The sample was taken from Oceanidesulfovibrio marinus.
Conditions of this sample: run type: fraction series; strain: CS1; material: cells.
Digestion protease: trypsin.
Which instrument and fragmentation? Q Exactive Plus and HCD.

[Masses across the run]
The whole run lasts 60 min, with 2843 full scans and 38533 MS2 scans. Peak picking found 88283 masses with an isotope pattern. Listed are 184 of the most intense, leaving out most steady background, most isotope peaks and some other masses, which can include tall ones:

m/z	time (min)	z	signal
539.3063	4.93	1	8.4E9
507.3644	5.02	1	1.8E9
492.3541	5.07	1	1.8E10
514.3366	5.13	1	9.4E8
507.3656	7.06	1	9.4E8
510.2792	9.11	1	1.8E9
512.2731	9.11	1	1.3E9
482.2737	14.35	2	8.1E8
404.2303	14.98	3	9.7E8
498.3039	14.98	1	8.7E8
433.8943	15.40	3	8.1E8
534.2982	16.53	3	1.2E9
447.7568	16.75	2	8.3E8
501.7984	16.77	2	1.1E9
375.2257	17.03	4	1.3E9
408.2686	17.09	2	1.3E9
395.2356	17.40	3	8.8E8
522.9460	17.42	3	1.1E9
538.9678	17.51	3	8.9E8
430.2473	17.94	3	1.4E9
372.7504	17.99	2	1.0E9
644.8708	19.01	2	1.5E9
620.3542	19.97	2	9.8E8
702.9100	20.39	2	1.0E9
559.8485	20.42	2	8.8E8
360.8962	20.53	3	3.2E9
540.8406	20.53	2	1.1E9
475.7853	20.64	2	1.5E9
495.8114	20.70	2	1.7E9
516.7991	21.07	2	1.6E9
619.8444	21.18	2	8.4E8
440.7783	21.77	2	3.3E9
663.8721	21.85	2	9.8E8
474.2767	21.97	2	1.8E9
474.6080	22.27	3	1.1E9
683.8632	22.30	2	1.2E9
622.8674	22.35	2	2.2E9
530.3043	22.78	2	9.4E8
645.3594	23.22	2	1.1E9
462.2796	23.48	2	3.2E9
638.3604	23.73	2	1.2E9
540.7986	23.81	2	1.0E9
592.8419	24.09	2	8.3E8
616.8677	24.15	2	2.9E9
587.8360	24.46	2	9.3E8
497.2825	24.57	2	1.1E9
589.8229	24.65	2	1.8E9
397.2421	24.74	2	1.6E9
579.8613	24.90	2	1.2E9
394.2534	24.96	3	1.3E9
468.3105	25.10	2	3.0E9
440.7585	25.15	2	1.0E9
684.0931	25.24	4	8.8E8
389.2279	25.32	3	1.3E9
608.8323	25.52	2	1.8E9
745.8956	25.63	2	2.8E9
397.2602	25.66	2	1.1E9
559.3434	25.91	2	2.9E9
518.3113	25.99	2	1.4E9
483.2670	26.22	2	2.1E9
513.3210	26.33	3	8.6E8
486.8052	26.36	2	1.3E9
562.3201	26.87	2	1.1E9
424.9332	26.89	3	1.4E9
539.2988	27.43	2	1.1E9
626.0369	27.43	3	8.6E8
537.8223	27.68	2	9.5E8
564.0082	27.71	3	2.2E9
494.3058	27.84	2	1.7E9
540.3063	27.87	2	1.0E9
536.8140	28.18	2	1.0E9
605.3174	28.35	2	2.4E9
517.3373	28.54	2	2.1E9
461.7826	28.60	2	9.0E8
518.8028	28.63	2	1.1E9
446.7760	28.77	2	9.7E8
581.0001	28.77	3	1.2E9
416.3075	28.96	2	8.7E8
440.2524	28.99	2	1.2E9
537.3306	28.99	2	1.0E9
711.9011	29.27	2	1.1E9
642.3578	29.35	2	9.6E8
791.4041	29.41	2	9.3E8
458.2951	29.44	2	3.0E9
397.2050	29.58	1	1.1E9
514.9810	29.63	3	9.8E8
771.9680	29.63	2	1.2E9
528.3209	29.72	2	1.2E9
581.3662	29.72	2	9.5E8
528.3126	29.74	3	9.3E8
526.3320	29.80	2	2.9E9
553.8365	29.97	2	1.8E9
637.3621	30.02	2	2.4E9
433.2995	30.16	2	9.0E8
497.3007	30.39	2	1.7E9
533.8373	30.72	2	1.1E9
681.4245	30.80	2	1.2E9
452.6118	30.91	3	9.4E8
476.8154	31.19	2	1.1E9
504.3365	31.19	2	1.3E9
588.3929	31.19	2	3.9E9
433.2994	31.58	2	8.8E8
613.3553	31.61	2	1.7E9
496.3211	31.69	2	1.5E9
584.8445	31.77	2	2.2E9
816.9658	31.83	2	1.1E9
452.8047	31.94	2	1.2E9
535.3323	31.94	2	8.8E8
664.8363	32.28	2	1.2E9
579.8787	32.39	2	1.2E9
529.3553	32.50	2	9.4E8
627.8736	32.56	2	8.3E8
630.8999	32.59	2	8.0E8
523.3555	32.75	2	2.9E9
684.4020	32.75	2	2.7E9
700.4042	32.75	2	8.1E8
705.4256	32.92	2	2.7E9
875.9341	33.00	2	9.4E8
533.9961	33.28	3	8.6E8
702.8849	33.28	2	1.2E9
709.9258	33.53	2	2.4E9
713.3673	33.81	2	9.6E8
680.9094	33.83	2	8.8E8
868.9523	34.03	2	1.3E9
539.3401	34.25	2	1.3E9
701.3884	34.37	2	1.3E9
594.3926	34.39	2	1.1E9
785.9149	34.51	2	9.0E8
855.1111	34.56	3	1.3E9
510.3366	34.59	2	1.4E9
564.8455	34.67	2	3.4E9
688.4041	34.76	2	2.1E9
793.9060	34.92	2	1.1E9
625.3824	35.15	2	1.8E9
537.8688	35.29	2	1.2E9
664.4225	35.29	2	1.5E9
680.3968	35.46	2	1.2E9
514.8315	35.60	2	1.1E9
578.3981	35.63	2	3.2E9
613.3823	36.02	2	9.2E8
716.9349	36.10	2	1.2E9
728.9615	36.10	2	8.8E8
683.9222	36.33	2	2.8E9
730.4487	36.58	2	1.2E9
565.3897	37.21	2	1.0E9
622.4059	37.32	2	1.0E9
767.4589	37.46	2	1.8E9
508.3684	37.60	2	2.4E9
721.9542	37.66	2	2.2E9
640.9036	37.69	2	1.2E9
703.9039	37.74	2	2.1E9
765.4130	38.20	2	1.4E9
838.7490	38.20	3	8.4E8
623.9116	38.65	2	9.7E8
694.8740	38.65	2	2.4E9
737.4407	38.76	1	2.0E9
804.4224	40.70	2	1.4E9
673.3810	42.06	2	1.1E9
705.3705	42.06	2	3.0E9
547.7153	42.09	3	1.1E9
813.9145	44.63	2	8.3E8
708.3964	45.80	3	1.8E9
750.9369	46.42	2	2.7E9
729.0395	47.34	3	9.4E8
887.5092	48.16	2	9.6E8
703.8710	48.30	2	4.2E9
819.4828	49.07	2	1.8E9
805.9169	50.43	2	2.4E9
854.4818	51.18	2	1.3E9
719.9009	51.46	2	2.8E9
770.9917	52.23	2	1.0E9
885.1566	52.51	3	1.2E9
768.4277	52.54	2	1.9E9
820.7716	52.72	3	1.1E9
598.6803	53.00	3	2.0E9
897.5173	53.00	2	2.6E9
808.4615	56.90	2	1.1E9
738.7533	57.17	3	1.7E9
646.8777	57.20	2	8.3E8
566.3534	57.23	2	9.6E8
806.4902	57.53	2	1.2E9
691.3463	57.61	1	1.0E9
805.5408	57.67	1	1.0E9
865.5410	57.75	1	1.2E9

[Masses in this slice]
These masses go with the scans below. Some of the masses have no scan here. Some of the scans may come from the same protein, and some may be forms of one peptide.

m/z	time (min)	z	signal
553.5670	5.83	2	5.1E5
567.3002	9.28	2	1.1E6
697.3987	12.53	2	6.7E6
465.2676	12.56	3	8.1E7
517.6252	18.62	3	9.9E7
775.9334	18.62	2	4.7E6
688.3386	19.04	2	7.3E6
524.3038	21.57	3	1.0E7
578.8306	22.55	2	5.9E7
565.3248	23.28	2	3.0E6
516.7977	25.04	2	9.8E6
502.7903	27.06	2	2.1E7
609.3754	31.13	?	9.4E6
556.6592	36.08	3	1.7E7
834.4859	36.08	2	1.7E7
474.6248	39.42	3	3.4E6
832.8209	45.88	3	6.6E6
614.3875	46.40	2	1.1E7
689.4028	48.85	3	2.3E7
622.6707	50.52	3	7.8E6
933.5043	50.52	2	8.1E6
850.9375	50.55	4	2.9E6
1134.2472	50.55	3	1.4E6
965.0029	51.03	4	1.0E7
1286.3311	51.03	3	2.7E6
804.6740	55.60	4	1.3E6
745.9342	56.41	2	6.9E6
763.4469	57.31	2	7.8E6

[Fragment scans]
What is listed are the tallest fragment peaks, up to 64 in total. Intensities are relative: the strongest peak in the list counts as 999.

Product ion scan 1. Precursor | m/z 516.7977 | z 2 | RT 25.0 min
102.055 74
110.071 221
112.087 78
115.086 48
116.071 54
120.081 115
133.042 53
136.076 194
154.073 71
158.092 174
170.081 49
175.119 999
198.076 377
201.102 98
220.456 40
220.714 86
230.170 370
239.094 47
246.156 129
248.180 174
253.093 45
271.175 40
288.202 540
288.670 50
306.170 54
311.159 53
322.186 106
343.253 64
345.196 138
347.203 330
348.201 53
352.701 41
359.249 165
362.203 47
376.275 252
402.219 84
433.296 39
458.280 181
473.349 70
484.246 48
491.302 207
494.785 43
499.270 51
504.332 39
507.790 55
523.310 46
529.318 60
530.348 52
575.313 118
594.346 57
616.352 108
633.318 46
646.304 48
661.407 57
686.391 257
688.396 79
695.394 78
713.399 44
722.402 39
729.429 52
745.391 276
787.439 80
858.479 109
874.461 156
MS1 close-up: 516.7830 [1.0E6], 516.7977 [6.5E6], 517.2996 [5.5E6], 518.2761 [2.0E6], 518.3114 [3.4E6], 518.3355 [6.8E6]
Peak labels: 175.119: y1; 246.156: y2; 347.203: y3; 575.313: y5; 343.253: b1; 458.280: b2; 686.391: b4; 787.439: b5; 858.479: b6; 158.092: y1-NH3; 507.790: p-H2O++; 112.087: immonium R-NH3; 230.170: intact tag
Best hit: (+229.16)-LDIDTAR - possible, 60%
Source protein: Restriction endonuclease (E8L03_15450, A0ABX6NJN2), if the peptide is right

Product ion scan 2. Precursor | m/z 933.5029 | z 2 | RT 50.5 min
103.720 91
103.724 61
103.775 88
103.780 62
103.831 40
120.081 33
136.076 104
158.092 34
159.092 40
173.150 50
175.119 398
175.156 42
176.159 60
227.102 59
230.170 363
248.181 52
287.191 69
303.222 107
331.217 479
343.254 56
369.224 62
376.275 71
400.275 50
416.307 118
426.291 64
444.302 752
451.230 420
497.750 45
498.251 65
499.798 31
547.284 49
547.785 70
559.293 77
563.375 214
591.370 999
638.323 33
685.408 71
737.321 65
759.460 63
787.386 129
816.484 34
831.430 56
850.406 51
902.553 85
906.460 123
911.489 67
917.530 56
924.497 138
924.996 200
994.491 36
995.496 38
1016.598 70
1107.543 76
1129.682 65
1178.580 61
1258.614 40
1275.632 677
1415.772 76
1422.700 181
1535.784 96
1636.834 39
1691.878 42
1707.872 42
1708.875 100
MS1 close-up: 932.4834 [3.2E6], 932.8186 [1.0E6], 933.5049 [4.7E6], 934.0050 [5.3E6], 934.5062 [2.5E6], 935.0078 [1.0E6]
Peak labels: 175.119: y1; 451.230: y3; 737.321: y6; 850.406: y7; 1107.543: y10; 1178.580: y11; 1275.632: y12; 638.323: y12++; 1422.700: y13; 1535.784: y14; 331.217: b1; 444.302: b2; 591.370: b3; 759.460: b5; 816.484: b6; 917.530: b7; 1016.598: b8; 1129.682: b9; 1415.772: b12; 1691.878: b14; 158.092: y1-NH3; 1258.614: y12-NH3; 426.291: b2-H2O; 303.222: a1; 416.307: a2; 563.375: a3; 924.497: p-H2O++; 924.996: p-NH3++; 120.081: immonium F; 230.170: intact tag
Best hit: (+229.16)-TLFPAGTVLGNDFER - confident, 99%
Source protein: 4-diphosphocytidyl-2-C-methyl-D-erythritol kinase (ispE, A0ABX6NDJ1)

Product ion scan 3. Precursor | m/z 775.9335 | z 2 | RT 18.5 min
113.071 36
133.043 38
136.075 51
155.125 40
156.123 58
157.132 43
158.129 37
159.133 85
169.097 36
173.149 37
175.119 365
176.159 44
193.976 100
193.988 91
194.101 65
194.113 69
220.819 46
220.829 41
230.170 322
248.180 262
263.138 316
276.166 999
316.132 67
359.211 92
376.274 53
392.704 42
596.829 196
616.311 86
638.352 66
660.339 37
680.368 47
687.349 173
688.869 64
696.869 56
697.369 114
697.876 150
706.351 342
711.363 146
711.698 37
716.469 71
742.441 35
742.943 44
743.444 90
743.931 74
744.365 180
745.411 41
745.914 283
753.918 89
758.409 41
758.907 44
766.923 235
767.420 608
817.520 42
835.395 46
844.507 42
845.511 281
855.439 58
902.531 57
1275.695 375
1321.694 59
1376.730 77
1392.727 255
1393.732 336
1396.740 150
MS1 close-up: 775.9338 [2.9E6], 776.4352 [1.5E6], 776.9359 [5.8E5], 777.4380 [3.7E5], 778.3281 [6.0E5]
Peak labels: 175.119: y1; 276.166: y2; 706.351: y6; 835.395: y7; 596.829: y8++; 359.211: b1; 716.469: b2; 845.511: b3; 902.531: b4; 1275.695: b7; 638.352: b7++; 688.869: b8++; 680.368: b8-NH3++; 817.520: a3; 766.923: p-H2O++; 767.420: p-NH3++; 230.170: intact tag
Best hit: (+229.16)-EK(+229.16)EGPFETR - confident, 99%
Source protein: 4Fe-4S dicluster domain-containing protein (E8L03_11885, A0ABX6NG82)

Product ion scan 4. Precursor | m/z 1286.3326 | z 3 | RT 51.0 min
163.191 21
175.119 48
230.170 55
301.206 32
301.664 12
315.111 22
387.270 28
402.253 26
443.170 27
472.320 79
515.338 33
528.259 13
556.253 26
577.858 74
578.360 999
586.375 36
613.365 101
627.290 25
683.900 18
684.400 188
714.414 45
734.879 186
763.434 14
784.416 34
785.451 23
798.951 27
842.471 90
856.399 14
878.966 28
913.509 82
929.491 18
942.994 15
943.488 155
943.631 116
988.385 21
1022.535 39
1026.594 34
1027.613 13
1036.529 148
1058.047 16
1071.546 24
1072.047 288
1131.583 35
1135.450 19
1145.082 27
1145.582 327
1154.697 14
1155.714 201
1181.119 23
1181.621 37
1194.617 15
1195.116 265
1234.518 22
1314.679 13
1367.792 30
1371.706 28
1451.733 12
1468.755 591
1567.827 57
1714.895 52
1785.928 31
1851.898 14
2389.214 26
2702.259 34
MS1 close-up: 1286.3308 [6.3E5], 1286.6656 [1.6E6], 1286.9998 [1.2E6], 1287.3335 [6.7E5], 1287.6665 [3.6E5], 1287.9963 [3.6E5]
Peak labels: 175.119: y1; 387.270: y3; 613.365: y5; 714.414: y6; 785.451: y7; 842.471: y8; 913.509: y9; 1026.594: y10; 1314.679: y12; 1371.706: y13; 1468.755: y14; 734.879: y14++; 1567.827: y15; 784.416: y15++; 1714.895: y16; 1785.928: y17; 2702.259: y25; 301.206: b1; 402.253: b2; 515.338: b3; 586.375: b4; 943.631: b5; 472.320: b5++; 1155.714: b7; 578.360: b7++; 1367.792: b9; 684.400: b9++; 763.434: b11++; 798.951: b12++; 878.966: b13++; 943.488: b14++; 1036.529: b15++; 1072.047: b16++; 1145.582: b17++; 2389.214: b18; 1195.116: b18++; 1451.733: y14-NH3; 315.111: int(PGC(+57.02)); 443.170: int(PGC(+57.02)Q); 556.253: int(PGC(+57.02)QL); 627.290: int(PGC(+57.02)QLA); 230.170: intact tag
Best hit: (+229.16)-ATLAK(+229.16)PDPDTGAC(+57.02)EWAFVPGC(+57.02)QLAGATPELVR - confident, 99%
Source protein: 4Fe-4S dicluster domain-containing protein (E8L03_11885, A0ABX6NG82)

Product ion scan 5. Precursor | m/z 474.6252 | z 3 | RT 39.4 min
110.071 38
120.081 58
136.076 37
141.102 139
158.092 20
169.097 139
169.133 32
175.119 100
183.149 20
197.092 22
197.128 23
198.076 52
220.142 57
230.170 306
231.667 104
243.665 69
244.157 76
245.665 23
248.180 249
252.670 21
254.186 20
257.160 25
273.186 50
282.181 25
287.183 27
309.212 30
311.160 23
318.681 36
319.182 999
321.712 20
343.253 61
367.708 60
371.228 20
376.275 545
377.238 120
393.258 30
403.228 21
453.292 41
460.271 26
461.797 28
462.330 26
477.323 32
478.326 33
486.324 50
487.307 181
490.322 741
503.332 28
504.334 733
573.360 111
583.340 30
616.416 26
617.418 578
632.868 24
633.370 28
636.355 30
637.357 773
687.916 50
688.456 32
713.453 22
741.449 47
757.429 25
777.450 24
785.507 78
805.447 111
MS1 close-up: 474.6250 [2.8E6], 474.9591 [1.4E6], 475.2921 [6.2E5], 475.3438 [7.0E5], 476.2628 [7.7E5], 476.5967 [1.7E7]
Peak labels: 376.275: y1; 504.334: y2; 252.670: y2++; 617.418: y3; 309.212: y3++; 688.456: y4; 785.507: y5; 393.258: y5++; 377.238: b1; 490.322: b2; 637.357: b3; 805.447: b5; 486.324: y2-H2O; 487.307: y2-NH3; 244.157: y2-NH3++; 573.360: b3-CH4SO; 741.449: b5-CH4SO; 462.330: a2; 777.450: a5; 453.292: p-CH4SO+++; 141.102: int(PA-CO); 169.097: int(PA); 282.181: int(PAI); 120.081: immonium F; 230.170: intact tag
Best hit: (+229.16)-FIM(+15.99)PAIQK(+229.16) - confident, 99%
Source protein: Electron transfer flavoprotein subunit beta (DQK91_00990, A0A6P1ZL71)

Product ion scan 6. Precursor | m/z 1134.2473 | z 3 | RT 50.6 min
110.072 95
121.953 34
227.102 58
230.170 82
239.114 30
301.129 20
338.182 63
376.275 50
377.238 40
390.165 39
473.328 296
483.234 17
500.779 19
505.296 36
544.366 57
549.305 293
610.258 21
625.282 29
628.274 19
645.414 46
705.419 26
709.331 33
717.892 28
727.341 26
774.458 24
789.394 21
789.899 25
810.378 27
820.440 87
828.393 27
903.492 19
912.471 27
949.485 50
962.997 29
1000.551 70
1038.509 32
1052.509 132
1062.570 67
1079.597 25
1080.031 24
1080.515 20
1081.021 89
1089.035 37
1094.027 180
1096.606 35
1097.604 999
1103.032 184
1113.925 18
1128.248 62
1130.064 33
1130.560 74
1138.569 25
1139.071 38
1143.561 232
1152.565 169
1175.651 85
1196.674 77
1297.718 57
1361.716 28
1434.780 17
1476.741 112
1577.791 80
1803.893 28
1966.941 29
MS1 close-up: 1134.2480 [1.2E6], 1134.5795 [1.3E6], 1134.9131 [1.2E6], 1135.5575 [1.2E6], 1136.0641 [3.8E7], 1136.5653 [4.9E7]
Peak labels: 376.275: y1; 473.328: y2; 544.366: y3; 645.414: y4; 774.458: y5; 903.492: y6; 1000.551: y7; 500.779: y7++; 1097.604: y8; 549.305: y8++; 1196.674: y9; 1297.718: y10; 1434.780: y11; 717.892: y11++; 912.471: y14++; 962.997: y15++; 377.238: b1; 505.296: b2; 705.419: b4; 820.440: b5; 949.485: b6; 1062.570: b7; 1175.651: b8; 1361.716: b10; 1476.741: b11; 1577.791: b12; 1803.893: b14; 1966.941: b15; 1052.509: b16++; 1103.032: b17++; 1152.565: b18++; 1079.597: y8-H2O; 1094.027: b17-H2O++; 1143.561: b18-H2O++; 1128.248: p-H2O+++; 227.102: int(PE); 239.114: int(HT); 301.129: int(YH); 338.182: int(HTV); 390.165: int(PEY); 625.282: int(PPEETA); 628.274: int(PEYHT); 727.341: int(PEYHTV); 110.072: immonium H; 230.170: intact tag
Best hit: (+229.16)-FQSLDELLGEDTPEYHTVPPEETAPK(+229.16) - confident, 99%
Source protein: Uncharacterized protein (E8L03_19900, A0ABX6NMV0)

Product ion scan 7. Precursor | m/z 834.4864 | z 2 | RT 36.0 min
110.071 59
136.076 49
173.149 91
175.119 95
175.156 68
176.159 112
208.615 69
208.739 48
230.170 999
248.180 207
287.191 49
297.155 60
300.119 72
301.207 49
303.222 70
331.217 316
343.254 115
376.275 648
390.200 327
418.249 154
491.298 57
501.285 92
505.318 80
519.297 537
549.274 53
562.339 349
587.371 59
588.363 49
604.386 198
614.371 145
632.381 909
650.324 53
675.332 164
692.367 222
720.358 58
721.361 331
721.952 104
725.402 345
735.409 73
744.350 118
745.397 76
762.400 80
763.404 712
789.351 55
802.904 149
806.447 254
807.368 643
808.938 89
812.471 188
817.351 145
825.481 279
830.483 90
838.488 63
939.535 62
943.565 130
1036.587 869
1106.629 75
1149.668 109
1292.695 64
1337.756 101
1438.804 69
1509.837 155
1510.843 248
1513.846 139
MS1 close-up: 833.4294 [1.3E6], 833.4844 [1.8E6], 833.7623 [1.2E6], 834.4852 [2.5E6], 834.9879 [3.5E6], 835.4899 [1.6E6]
Peak labels: 376.275: y1; 505.318: y2; 562.339: y3; 725.402: y4; 838.488: y5; 939.535: y6; 1036.587: y7; 1149.668: y8; 1337.756: y10; 331.217: b1; 418.249: b2; 519.297: b3; 632.381: b4; 830.483: b6; 943.565: b7; 1106.629: b8; 1292.695: b10; 501.285: b3-H2O; 614.371: b4-H2O; 812.471: b6-H2O; 303.222: a1; 491.298: a3; 604.386: a4; 825.481: p-H2O++; 136.076: immonium Y; 230.170: intact tag
Best hit: (+229.16)-TSTLPTIYGEK(+229.16) - confident, 99%
Source protein: General secretion pathway protein GspE (E8L03_18290, A0ABX6NL46)

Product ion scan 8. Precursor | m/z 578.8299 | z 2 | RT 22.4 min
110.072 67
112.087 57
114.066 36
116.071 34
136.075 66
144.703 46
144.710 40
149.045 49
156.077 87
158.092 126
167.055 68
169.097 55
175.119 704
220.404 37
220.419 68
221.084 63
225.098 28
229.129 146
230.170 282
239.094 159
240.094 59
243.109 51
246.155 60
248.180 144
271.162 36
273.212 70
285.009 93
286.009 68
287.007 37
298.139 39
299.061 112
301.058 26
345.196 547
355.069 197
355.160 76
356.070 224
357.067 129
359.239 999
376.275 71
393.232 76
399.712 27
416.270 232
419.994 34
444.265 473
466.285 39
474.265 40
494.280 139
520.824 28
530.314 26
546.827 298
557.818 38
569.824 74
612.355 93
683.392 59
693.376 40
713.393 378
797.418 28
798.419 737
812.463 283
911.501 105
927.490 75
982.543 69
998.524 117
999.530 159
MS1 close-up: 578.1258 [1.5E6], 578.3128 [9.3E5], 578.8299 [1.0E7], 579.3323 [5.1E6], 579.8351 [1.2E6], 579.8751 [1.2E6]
Peak labels: 175.119: y1; 246.155: y2; 359.239: y3; 474.265: y4; 713.393: y7; 812.463: y8; 345.196: b1; 444.265: b2; 612.355: b4; 683.392: b5; 798.419: b6; 911.501: b7; 982.543: b8; 158.092: y1-NH3; 229.129: y2-NH3; 416.270: a2; 569.824: p-H2O++; 169.097: int(PA); 355.160: int(PAAD); 112.087: immonium R-NH3; 230.170: intact tag
Best hit: (+229.16)-DVPAADIAR - confident, 99%
Source protein: Electron transfer flavoprotein subunit beta (DQK91_00990, A0A6P1ZL71)

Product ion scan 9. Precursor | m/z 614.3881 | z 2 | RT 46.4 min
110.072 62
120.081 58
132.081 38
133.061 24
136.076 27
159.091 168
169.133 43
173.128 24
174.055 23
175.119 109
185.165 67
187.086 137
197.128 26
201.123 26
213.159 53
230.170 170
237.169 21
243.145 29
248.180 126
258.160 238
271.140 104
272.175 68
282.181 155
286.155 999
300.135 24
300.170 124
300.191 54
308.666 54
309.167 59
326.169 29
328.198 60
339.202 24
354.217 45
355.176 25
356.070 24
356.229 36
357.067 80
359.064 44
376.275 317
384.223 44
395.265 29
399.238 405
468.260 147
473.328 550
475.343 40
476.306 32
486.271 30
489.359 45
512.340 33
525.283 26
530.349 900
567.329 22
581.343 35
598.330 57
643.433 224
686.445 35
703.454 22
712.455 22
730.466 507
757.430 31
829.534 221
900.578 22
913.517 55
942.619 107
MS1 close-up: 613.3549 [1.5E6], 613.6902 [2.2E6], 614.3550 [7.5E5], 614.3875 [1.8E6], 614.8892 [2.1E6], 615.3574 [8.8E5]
Peak labels: 376.275: y1; 473.328: y2; 530.349: y3; 643.433: y4; 730.466: y5; 829.534: y6; 942.619: y7; 286.155: b2; 399.238: b3; 512.340: y3-H2O; 712.455: y5-H2O; 567.329: b5-H2O; 258.160: a2; 173.128: int(SL-CO); 185.165: int(LV-CO); 201.123: int(SL); 213.159: int(LV); 272.175: int(WL-CO); 282.181: int(LVS-H2O); 300.170: int(WL); 300.191: int(LVS); 486.271: int(WLVS); 159.091: immonium W; 230.170: intact tag
Best hit: VWLVSLGPK(+229.16) - confident, 99%
Source protein: Electron transfer flavoprotein subunit beta (DQK91_00990, A0A6P1ZL71)

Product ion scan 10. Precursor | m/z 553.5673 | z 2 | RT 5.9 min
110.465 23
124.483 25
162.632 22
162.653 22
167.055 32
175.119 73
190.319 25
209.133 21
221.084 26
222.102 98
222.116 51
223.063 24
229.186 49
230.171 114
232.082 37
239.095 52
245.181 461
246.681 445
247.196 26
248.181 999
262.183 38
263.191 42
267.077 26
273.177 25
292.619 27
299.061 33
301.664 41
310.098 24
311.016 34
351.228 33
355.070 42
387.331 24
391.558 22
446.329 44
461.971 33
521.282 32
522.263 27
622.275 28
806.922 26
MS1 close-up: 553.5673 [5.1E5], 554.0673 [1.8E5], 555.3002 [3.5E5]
Peak labels: none made
Best hit: none found

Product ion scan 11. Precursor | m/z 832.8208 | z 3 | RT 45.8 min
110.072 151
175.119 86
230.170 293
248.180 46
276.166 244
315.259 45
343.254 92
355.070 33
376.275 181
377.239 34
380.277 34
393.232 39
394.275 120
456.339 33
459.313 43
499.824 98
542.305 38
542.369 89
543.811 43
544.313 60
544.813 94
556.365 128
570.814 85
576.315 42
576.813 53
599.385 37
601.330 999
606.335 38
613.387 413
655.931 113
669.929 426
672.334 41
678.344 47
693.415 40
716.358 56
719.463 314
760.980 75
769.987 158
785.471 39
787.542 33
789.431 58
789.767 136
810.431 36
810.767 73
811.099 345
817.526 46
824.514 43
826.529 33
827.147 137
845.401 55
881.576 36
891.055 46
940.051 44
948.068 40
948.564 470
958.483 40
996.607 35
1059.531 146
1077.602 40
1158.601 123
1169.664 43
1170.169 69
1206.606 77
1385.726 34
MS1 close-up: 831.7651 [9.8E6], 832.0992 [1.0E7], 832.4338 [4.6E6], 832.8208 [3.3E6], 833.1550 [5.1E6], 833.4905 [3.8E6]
Peak labels: 175.119: y1; 276.166: y2; 601.330: y5; 716.358: y6; 845.401: y7; 958.483: y8; 1059.531: y9; 1158.601: y10; 1385.726: y12; 1077.602: y17++; 343.254: b1; 787.542: b3; 394.275: b3++; 499.824: b5++; 556.365: b6++; 613.387: b7++; 669.929: b8++; 719.463: b9++; 769.987: b10++; 826.529: b11++; 891.055: b12++; 948.564: b13++; 760.980: b10-H2O++; 817.526: b11-H2O++; 940.051: b13-NH3++; 315.259: a1; 827.147: p-NH3+++; 230.170: intact tag
Best hit: (+229.16)-ISK(+229.16)PNINIVTLEDPVETR - confident, 99%
Source protein: General secretion pathway protein GspE (E8L03_18290, A0ABX6NL46)

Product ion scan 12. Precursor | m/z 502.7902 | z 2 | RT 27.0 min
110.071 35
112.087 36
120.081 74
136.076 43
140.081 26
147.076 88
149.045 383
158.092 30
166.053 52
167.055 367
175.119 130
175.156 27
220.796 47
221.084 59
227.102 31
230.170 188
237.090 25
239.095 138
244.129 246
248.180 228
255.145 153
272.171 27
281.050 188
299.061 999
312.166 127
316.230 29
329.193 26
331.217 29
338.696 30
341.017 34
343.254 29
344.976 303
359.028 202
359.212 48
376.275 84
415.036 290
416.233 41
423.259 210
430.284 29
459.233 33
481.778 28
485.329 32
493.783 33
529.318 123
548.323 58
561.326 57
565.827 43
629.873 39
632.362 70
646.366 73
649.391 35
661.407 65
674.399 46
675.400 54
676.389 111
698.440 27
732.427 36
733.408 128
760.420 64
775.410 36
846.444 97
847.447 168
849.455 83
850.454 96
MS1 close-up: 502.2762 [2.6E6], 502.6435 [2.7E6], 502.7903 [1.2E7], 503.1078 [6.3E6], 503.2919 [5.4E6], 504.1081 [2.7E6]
Peak labels: 175.119: y1; 272.171: y2; 329.193: y3; 646.366: y6; 359.212: b1; 416.233: b2; 529.318: b3; 676.389: b4; 733.408: b5; 158.092: y1-NH3; 255.145: y2-NH3; 312.166: y3-NH3; 459.233: y4-NH3; 331.217: a1; 493.783: p-H2O++; 112.087: immonium R-NH3; 120.081: immonium F; 230.170: intact tag
Best hit: (+229.16)-EGIFGPR - confident, 99%
Source protein: Uncharacterized protein (E8L03_19900, A0ABX6NMV0)

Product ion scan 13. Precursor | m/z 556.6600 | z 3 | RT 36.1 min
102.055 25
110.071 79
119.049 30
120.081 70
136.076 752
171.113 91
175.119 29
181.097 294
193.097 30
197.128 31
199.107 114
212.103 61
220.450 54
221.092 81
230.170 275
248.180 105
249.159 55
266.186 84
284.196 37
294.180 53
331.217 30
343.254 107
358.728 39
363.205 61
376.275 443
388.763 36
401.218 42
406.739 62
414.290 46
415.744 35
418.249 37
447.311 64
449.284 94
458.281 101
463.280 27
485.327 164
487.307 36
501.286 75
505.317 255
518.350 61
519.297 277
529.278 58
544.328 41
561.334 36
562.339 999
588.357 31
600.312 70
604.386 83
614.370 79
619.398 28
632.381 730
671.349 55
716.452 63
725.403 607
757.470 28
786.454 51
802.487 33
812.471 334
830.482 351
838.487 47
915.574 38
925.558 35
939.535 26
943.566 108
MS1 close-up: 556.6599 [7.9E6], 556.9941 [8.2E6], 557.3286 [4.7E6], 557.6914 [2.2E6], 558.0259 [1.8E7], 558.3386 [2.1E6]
Same neutral mass as scan 7, in a different charge state and at about the same time. Shared peaks include that scan's b6, b7, y1, y2, y3, y4, y5 and y6.
Peak labels: 376.275: y1; 505.317: y2; 562.339: y3; 725.403: y4; 363.205: y4++; 838.487: y5; 939.535: y6; 331.217: b1; 418.249: b2; 519.297: b3; 632.381: b4; 830.482: b6; 943.566: b7; 487.307: y2-H2O; 544.328: y3-H2O; 501.286: b3-H2O; 614.370: b4-H2O; 812.471: b6-H2O; 925.558: b7-H2O; 604.386: a4; 802.487: a6; 915.574: a7; 171.113: int(PT-CO); 181.097: int(PT-H2O); 193.097: int(YG-CO); 199.107: int(PT); 221.092: int(YG); 102.055: immonium E; 136.076: immonium Y; 230.170: intact tag
Best hit: (+229.16)-TSTLPTIYGEK(+229.16) - confident, 99%
Source protein: General secretion pathway protein GspE (E8L03_18290, A0ABX6NL46)

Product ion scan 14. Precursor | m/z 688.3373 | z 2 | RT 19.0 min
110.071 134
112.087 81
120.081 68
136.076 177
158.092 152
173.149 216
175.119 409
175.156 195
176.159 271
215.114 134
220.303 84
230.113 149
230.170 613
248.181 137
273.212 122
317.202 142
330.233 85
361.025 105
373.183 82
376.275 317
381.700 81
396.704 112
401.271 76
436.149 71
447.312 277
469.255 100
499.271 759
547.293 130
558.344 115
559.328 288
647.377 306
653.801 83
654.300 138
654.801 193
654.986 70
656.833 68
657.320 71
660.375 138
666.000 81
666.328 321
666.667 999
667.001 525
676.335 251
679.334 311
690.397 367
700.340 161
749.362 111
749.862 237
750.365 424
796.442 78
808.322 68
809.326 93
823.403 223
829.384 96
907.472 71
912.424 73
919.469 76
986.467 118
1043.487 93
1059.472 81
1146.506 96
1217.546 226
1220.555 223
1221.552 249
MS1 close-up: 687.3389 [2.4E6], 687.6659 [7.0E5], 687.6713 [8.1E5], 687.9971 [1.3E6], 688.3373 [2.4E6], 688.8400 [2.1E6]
Peak labels: 175.119: y1; 700.340: y6; 829.384: y7; 1059.472: y9; 317.202: b1; 547.293: b3; 676.335: b4; 823.403: b5; 986.467: b6; 1043.487: b7; 158.092: y1-NH3; 215.114: y2-NH3; 373.183: y4-NH3; 679.334: p-H2O++; 112.087: immonium R-NH3; 120.081: immonium F; 136.076: immonium Y; 230.170: intact tag
Best hit: (+229.16)-STEEFYGTGR - confident, 99%
Source protein: Small ribosomal subunit protein uS9 (rpsI, A0A6P1ZQ56)

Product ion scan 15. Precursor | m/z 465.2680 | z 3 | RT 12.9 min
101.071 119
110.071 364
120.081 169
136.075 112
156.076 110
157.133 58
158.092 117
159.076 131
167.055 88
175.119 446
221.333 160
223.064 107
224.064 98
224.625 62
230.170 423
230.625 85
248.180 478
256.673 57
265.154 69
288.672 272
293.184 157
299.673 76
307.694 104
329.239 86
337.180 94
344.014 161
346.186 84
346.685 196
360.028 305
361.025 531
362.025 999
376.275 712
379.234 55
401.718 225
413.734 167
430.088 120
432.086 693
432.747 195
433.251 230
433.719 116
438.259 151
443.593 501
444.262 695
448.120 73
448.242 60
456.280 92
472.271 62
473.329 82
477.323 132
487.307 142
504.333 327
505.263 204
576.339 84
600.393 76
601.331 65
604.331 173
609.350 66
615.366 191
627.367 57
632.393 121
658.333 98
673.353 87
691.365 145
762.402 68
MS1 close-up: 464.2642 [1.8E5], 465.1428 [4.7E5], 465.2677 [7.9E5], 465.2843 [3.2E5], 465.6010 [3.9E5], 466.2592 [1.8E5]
Peak labels: 376.275: y1; 504.333: y2; 632.393: y3; 448.242: b2; 505.263: b3; 604.331: b4; 691.365: b5; 762.402: b6; 487.307: y2-NH3; 615.366: y3-NH3; 627.367: b5-CH4SO; 673.353: b5-H2O; 576.339: a4; 101.071: immonium Q; 230.170: intact tag
Best hit: (+229.16)-AM(+15.99)GVSAQQK(+229.16) - confident, 99%
Source protein: General secretion pathway protein GspE (E8L03_18290, A0ABX6NL46)

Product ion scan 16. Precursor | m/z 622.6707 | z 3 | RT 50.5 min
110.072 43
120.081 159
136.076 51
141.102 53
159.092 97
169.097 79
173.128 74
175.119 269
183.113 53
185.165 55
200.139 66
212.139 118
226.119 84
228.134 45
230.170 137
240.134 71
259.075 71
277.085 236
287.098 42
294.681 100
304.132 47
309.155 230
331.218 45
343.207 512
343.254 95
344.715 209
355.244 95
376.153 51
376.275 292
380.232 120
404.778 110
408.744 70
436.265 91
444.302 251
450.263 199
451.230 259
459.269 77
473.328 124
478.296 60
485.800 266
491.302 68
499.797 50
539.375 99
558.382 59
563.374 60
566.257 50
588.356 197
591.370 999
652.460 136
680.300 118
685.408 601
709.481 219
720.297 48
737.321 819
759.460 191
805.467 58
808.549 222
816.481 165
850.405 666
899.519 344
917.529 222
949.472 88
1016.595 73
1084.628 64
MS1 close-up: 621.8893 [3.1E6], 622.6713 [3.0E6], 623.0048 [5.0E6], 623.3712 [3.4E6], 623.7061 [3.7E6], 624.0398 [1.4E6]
The same neutral mass as scan 2, at another charge and at about the same time. The peaks in common include scan 2's b5, b6, b7, b8, y1, y3, y6 and y7.
Peak labels: 175.119: y1; 451.230: y3; 226.119: y3++; 566.257: y4; 680.300: y5; 737.321: y6; 850.405: y7; 949.472: y8; 331.218: b1; 444.302: b2; 591.370: b3; 759.460: b5; 816.481: b6; 917.529: b7; 1016.595: b8; 720.297: y6-NH3; 899.519: b7-H2O; 563.374: a3; 141.102: int(PA-CO); 169.097: int(PA); 287.098: int(GND); 120.081: immonium F; 230.170: intact tag
Best hit: (+229.16)-TLFPAGTVLGNDFER - confident, 99%
Source protein: 4-diphosphocytidyl-2-C-methyl-D-erythritol kinase (ispE, A0ABX6NDJ1)
Likely also present: (+229.16)-LPVIGVM(+15.99)EVPPDK(+229.16), 3+, precursor 623.37. Ions: 376.275: y1; 491.302: y2; 539.375: b3; 588.356: y3; 652.460: b4; 685.408: y4; 709.481: b5; 808.549: b6; 1084.628: b8

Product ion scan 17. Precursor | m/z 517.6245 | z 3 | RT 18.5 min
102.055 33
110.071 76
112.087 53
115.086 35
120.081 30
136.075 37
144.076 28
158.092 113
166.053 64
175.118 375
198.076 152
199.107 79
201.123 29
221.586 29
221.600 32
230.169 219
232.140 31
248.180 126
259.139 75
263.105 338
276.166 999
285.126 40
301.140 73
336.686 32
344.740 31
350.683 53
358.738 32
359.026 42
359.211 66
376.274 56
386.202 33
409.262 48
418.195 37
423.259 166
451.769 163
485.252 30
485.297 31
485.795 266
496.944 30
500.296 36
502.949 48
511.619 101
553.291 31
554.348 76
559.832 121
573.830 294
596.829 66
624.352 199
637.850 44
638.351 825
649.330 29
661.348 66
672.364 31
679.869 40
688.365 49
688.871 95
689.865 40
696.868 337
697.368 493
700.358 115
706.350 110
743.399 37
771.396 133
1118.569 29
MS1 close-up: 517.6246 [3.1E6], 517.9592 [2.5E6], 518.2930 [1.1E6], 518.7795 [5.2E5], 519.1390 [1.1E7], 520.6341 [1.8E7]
Same neutral mass as scan 3, at another charge and at about the same time. Recurring here: scan 3's b1, b7++, b8++, y1, y2, y6 and y8++.
Peak labels: 175.118: y1; 276.166: y2; 649.330: y5; 706.350: y6; 418.195: y7++; 596.829: y8++; 359.211: b1; 358.738: b2++; 423.259: b3++; 451.769: b4++; 500.296: b5++; 573.830: b6++; 638.351: b7++; 688.871: b8++; 158.092: y1-NH3; 259.139: y2-NH3; 679.869: b8-H2O++; 511.619: p-H2O+++; 102.055: immonium E; 112.087: immonium R-NH3; 120.081: immonium F; 230.169: intact tag
Best hit: (+229.16)-EK(+229.16)EGPFETR - confident, 99%
Source protein: 4Fe-4S dicluster domain-containing protein (E8L03_11885, A0ABX6NG82)

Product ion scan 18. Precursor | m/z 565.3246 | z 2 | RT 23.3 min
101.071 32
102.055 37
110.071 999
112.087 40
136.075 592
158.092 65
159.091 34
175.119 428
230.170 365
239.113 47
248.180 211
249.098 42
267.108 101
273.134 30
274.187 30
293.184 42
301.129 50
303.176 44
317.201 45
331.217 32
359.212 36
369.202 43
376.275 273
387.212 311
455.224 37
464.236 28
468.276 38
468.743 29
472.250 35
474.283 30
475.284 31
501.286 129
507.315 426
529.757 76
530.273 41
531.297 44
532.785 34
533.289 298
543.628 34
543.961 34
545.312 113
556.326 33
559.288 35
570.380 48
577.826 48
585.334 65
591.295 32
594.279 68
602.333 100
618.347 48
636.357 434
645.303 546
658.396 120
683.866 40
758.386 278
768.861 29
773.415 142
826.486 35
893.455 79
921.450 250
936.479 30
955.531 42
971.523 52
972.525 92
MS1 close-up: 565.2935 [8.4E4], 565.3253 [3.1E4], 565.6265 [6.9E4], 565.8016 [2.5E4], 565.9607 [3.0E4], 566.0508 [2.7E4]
Peak labels: 175.119: y1; 472.250: y4; 585.334: y5; 317.201: b1; 545.312: b3; 658.396: b4; 826.486: b6; 955.531: b7; 158.092: y1-NH3; 455.224: y4-NH3; 102.055: immonium E; 112.087: immonium R-NH3; 230.170: intact tag
Best hit: (+229.16)-SVELPAQ(+0.98)R - likely, 70%
Source protein: Electron transfer flavoprotein subunit beta (DQK91_00990, A0A6P1ZL71), if the peptide is right

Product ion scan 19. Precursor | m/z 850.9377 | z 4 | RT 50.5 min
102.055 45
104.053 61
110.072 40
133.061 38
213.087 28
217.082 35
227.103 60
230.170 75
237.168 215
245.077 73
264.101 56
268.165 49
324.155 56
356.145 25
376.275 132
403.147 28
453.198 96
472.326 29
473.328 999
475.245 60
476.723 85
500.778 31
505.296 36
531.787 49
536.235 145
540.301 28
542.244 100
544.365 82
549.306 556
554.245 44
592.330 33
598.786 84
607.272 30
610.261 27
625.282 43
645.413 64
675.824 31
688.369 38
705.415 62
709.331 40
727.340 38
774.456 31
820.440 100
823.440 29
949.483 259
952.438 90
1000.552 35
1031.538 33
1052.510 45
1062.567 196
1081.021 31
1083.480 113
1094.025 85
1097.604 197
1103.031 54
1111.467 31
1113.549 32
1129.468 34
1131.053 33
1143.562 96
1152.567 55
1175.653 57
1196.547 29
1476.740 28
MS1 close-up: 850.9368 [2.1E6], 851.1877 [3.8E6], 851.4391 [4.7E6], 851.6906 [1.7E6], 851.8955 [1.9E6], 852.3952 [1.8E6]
Same neutral mass as scan 6, at another charge and at about the same time. Recurring here: scan 6's y2, y3, y4, y5, y7, y7++, y8 and y8++.
Peak labels: 376.275: y1; 473.328: y2; 237.168: y2++; 544.365: y3; 645.413: y4; 774.456: y5; 1000.552: y7; 500.778: y7++; 1097.604: y8; 549.306: y8++; 1113.549: y18++; 505.296: b2; 592.330: b3; 705.415: b4; 820.440: b5; 949.483: b6; 1062.567: b7; 1175.653: b8; 1476.740: b11; 1052.510: b16++; 1103.031: b17++; 1152.567: b18++; 540.301: y8-H2O++; 1094.025: b17-H2O++; 1143.562: b18-H2O++; 217.082: int(DT); 227.103: int(PE); 245.077: int(DE); 324.155: int(PPE); 356.145: int(PEE); 403.147: int(GEDT); 453.198: int(PPEE); 554.245: int(PPEET); 625.282: int(PPEETA); 727.340: int(PEYHTV); 102.055: immonium E; 110.072: immonium H; 230.170: intact tag
Best hit: (+229.16)-FQSLDELLGEDTPEYHTVPPEETAPK(+229.16) - confident, 99%
Source protein: Uncharacterized protein (E8L03_19900, A0ABX6NMV0)

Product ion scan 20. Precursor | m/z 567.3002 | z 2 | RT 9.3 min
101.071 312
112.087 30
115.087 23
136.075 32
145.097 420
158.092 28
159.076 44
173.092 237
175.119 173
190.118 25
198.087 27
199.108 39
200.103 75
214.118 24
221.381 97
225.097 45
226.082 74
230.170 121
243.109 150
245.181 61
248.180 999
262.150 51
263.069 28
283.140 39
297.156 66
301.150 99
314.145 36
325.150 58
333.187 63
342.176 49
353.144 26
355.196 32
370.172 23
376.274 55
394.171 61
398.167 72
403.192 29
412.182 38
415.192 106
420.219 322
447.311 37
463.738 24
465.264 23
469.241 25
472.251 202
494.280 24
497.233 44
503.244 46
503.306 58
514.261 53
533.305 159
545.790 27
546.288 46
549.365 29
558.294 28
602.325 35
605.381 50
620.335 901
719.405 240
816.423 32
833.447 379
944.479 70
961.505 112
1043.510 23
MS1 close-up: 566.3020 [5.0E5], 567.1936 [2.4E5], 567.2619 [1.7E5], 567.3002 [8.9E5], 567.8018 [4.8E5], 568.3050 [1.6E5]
Peak labels: 175.119: y1; 262.150: y2; 333.187: y3; 420.219: y4; 533.305: y5; 620.335: y6; 719.405: y7; 833.447: y8; 961.505: y9; 173.092: b2; 301.150: b3; 415.192: b4; 514.261: b5; 158.092: y1-NH3; 403.192: y4-NH3; 602.325: y6-H2O; 816.423: y8-NH3; 944.479: y9-NH3; 472.251: y9-H2O++; 283.140: b3-H2O; 398.167: b4-NH3; 497.233: b5-NH3; 145.097: a2; 558.294: p-H2O++; 159.076: int(SA); 200.103: int(AQ); 214.118: int(NV); 243.109: int(QN); 314.145: int(AQN); 342.176: int(QNV); 101.071: immonium Q; 112.087: immonium R-NH3
Best hit: TAQNVSLSASR - confident, 99%
Source protein: 4Fe-4S dicluster domain-containing protein (E8L03_11885, A0ABX6NG82)

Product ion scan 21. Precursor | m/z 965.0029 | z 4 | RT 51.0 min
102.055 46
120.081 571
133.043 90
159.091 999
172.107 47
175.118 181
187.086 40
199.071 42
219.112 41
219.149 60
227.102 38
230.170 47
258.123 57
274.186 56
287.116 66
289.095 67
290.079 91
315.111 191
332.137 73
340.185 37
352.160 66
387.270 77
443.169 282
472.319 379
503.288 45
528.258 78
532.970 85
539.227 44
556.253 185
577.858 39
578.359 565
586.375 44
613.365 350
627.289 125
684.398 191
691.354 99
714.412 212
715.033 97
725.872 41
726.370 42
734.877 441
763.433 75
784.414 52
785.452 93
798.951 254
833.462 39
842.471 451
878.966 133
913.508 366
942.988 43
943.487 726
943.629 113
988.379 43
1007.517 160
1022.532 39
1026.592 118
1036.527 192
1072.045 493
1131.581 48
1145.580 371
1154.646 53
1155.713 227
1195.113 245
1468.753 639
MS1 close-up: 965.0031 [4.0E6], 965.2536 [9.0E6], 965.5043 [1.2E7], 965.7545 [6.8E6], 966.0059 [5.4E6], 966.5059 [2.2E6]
Same neutral mass as scan 4, in a different charge state and at about the same time. Recurring here: that scan's y6, y7, y8, y9, y10, y14, y14++ and y15++.
Peak labels: 175.118: y1; 274.186: y2; 387.270: y3; 613.365: y5; 714.412: y6; 785.452: y7; 842.471: y8; 913.508: y9; 1026.592: y10; 1154.646: y11; 1468.753: y14; 734.877: y14++; 784.414: y15++; 586.375: b4; 943.629: b5; 472.319: b5++; 1155.713: b7; 578.359: b7++; 684.398: b9++; 763.433: b11++; 798.951: b12++; 878.966: b13++; 943.487: b14++; 1036.527: b15++; 1072.045: b16++; 1145.580: b17++; 1195.113: b18++; 725.872: y14-H2O++; 726.370: y14-NH3++; 219.112: int(AF); 227.102: int(PE); 258.123: int(WA); 289.095: int(C(+57.02)Q); 290.079: int(C(+57.02)E); 315.111: int(PGC(+57.02)); 340.185: int(PEL); 443.169: int(PGC(+57.02)Q); 556.253: int(PGC(+57.02)QL); 627.289: int(PGC(+57.02)QLA); 102.055: immonium E; 120.081: immonium F; 133.043: immonium C(cam); 159.091: immonium W; 230.170: intact tag
Best hit: (+229.16)-ATLAK(+229.16)PDPDTGAC(+57.02)EWAFVPGC(+57.02)QLAGATPELVR - confident, 99%
Source protein: 4Fe-4S dicluster domain-containing protein (E8L03_11885, A0ABX6NG82)

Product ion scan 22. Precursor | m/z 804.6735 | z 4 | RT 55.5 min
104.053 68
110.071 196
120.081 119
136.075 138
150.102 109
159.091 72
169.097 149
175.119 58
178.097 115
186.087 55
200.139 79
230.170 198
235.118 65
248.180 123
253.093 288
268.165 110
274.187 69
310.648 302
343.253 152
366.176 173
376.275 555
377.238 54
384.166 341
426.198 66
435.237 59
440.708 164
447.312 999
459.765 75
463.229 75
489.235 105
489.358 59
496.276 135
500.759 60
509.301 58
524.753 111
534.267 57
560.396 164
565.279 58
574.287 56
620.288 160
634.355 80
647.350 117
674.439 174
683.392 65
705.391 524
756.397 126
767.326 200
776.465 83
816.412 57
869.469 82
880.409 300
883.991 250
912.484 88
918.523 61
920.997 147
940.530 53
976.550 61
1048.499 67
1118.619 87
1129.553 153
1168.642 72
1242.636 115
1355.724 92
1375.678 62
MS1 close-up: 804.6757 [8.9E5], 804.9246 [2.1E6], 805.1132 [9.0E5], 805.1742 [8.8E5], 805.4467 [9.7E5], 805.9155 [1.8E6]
Peak labels: 376.275: y1; 447.312: y2; 560.396: y3; 674.439: y4; 496.276: y12+++; 920.997: y15++; 1168.642: y20++; 620.288: b3; 767.326: b4; 880.409: b5; 1048.499: b7; 1375.678: b10; 912.484: y15-NH3++; 816.412: b5-CH4SO; 1129.553: b8-H2O; 1242.636: b9-H2O; 169.097: int(PA); 186.087: int(AN); 268.165: int(PAV); 104.053: immonium M; 110.071: immonium H; 136.075: immonium Y; 159.091: immonium W; 230.170: intact tag
Best hit: (+229.16)-NEM(+15.99)M(+15.99)LPAVLDPWAGHALYEAANLAK(+229.16) - probable, 90%
Source protein: Electron transfer flavoprotein subunit beta (DQK91_00990, A0A6P1ZL71)

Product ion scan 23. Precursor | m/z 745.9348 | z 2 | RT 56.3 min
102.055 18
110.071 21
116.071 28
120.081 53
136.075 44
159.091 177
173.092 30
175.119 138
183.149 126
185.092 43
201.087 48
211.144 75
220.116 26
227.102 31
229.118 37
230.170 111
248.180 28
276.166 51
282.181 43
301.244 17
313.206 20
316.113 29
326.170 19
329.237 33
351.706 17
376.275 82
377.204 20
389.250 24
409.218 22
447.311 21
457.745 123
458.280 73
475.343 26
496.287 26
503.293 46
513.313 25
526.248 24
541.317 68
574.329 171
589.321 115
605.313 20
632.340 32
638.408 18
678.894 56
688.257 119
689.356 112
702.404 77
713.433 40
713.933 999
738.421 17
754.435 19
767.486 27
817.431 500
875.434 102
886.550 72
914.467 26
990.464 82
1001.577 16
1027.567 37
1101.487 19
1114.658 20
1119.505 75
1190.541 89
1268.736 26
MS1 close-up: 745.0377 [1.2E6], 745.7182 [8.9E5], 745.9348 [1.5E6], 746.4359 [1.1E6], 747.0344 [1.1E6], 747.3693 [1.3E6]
Peak labels: 175.119: y1; 513.313: y5; 886.550: y8; 1001.577: y9; 1114.658: y10; 377.204: b1; 605.313: b3; 496.287: y5-NH3; 541.317: b3-CH4SO; 767.486: b5-CH4SO; 713.933: p-CH4SO++; 120.081: immonium F; 230.170: intact tag
Best hit: (+229.16)-M(+15.99)LDLLFPGLAR - likely, 70%
Source protein: 4Fe-4S dicluster domain-containing protein (E8L03_11885, A0ABX6NG82), if the peptide is right

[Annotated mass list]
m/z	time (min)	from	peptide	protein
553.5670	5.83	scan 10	unknown	-
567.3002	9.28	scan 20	TAQNVSLSASR	4Fe-4S dicluster domain-containing protein (A0ABX6NG82)
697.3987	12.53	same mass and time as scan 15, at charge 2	(+229.16)-AM(+15.99)GVSAQQK(+229.16)	General secretion pathway protein GspE (A0ABX6NL46)
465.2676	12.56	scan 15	(+229.16)-AM(+15.99)GVSAQQK(+229.16)	General secretion pathway protein GspE (A0ABX6NL46)
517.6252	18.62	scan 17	(+229.16)-EK(+229.16)EGPFETR	4Fe-4S dicluster domain-containing protein (A0ABX6NG82)
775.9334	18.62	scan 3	(+229.16)-EK(+229.16)EGPFETR	4Fe-4S dicluster domain-containing protein (A0ABX6NG82)
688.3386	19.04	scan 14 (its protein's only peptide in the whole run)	(+229.16)-STEEFYGTGR	rpsI (rests on one peptide)
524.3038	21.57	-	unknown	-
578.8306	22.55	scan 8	(+229.16)-DVPAADIAR	Electron transfer flavoprotein subunit beta (A0A6P1ZL71)
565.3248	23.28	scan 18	(+229.16)-SVELPAQ(+0.98)R (uncertain)	Electron transfer flavoprotein subunit beta (A0A6P1ZL71), if the peptide is right
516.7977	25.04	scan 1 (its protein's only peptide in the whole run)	(+229.16)-LDIDTAR (uncertain)	Restriction endonuclease (A0ABX6NJN2), if the peptide is right (rests on one peptide)
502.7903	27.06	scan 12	(+229.16)-EGIFGPR	Uncharacterized protein (A0ABX6NMV0)
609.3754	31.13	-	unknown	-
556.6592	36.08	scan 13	(+229.16)-TSTLPTIYGEK(+229.16)	General secretion pathway protein GspE (A0ABX6NL46)
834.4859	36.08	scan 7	(+229.16)-TSTLPTIYGEK(+229.16)	General secretion pathway protein GspE (A0ABX6NL46)
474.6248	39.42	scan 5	(+229.16)-FIM(+15.99)PAIQK(+229.16)	Electron transfer flavoprotein subunit beta (A0A6P1ZL71)
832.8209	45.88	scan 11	(+229.16)-ISK(+229.16)PNINIVTLEDPVETR	General secretion pathway protein GspE (A0ABX6NL46)
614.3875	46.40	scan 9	VWLVSLGPK(+229.16)	Electron transfer flavoprotein subunit beta (A0A6P1ZL71)
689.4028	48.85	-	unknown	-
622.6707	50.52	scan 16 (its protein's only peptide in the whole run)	(+229.16)-TLFPAGTVLGNDFER	ispE (rests on one peptide)
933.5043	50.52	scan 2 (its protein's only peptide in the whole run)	(+229.16)-TLFPAGTVLGNDFER	ispE (rests on one peptide)
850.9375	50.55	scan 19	(+229.16)-FQSLDELLGEDTPEYHTVPPEETAPK(+229.16)	Uncharacterized protein (A0ABX6NMV0)
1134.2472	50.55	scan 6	(+229.16)-FQSLDELLGEDTPEYHTVPPEETAPK(+229.16)	Uncharacterized protein (A0ABX6NMV0)
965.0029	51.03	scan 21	(+229.16)-ATLAK(+229.16)PDPDTGAC(+57.02)EWAFVPGC(+57.02)QLAGATPELVR	4Fe-4S dicluster domain-containing protein (A0ABX6NG82)
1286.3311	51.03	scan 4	(+229.16)-ATLAK(+229.16)PDPDTGAC(+57.02)EWAFVPGC(+57.02)QLAGATPELVR	4Fe-4S dicluster domain-containing protein (A0ABX6NG82)
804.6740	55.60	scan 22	(+229.16)-NEM(+15.99)M(+15.99)LPAVLDPWAGHALYEAANLAK(+229.16)	Electron transfer flavoprotein subunit beta (A0A6P1ZL71)
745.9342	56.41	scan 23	(+229.16)-M(+15.99)LDLLFPGLAR (uncertain)	4Fe-4S dicluster domain-containing protein (A0ABX6NG82), if the peptide is right
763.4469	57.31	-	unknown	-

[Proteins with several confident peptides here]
- Scans 3, 4, 17, 20 and 21: 3 peptides of 4Fe-4S dicluster domain-containing protein (E8L03_11885, A0ABX6NG82). These scans cover residues 262-281 and 417-448 of its 778 residues. Scan 23 may belong here too.
- Scans 5, 8, 9 and 22: 4 peptides of Electron transfer flavoprotein subunit beta (DQK91_00990, A0A6P1ZL71). These scans cover residues 32-56, 63-71, 214-221 and 251-259 of its 267 residues. Scan 18 may belong here too.
- Scans 6, 12 and 19: 2 peptides of Uncharacterized protein (E8L03_19900, A0ABX6NMV0). These scans cover residues 76-101 and 146-152 of its 1333 residues.
- Scans 7, 11, 13 and 15: 3 peptides of General secretion pathway protein GspE (E8L03_18290, A0ABX6NL46). These scans cover residues 275-285, 345-362 and 477-485 of its 567 residues.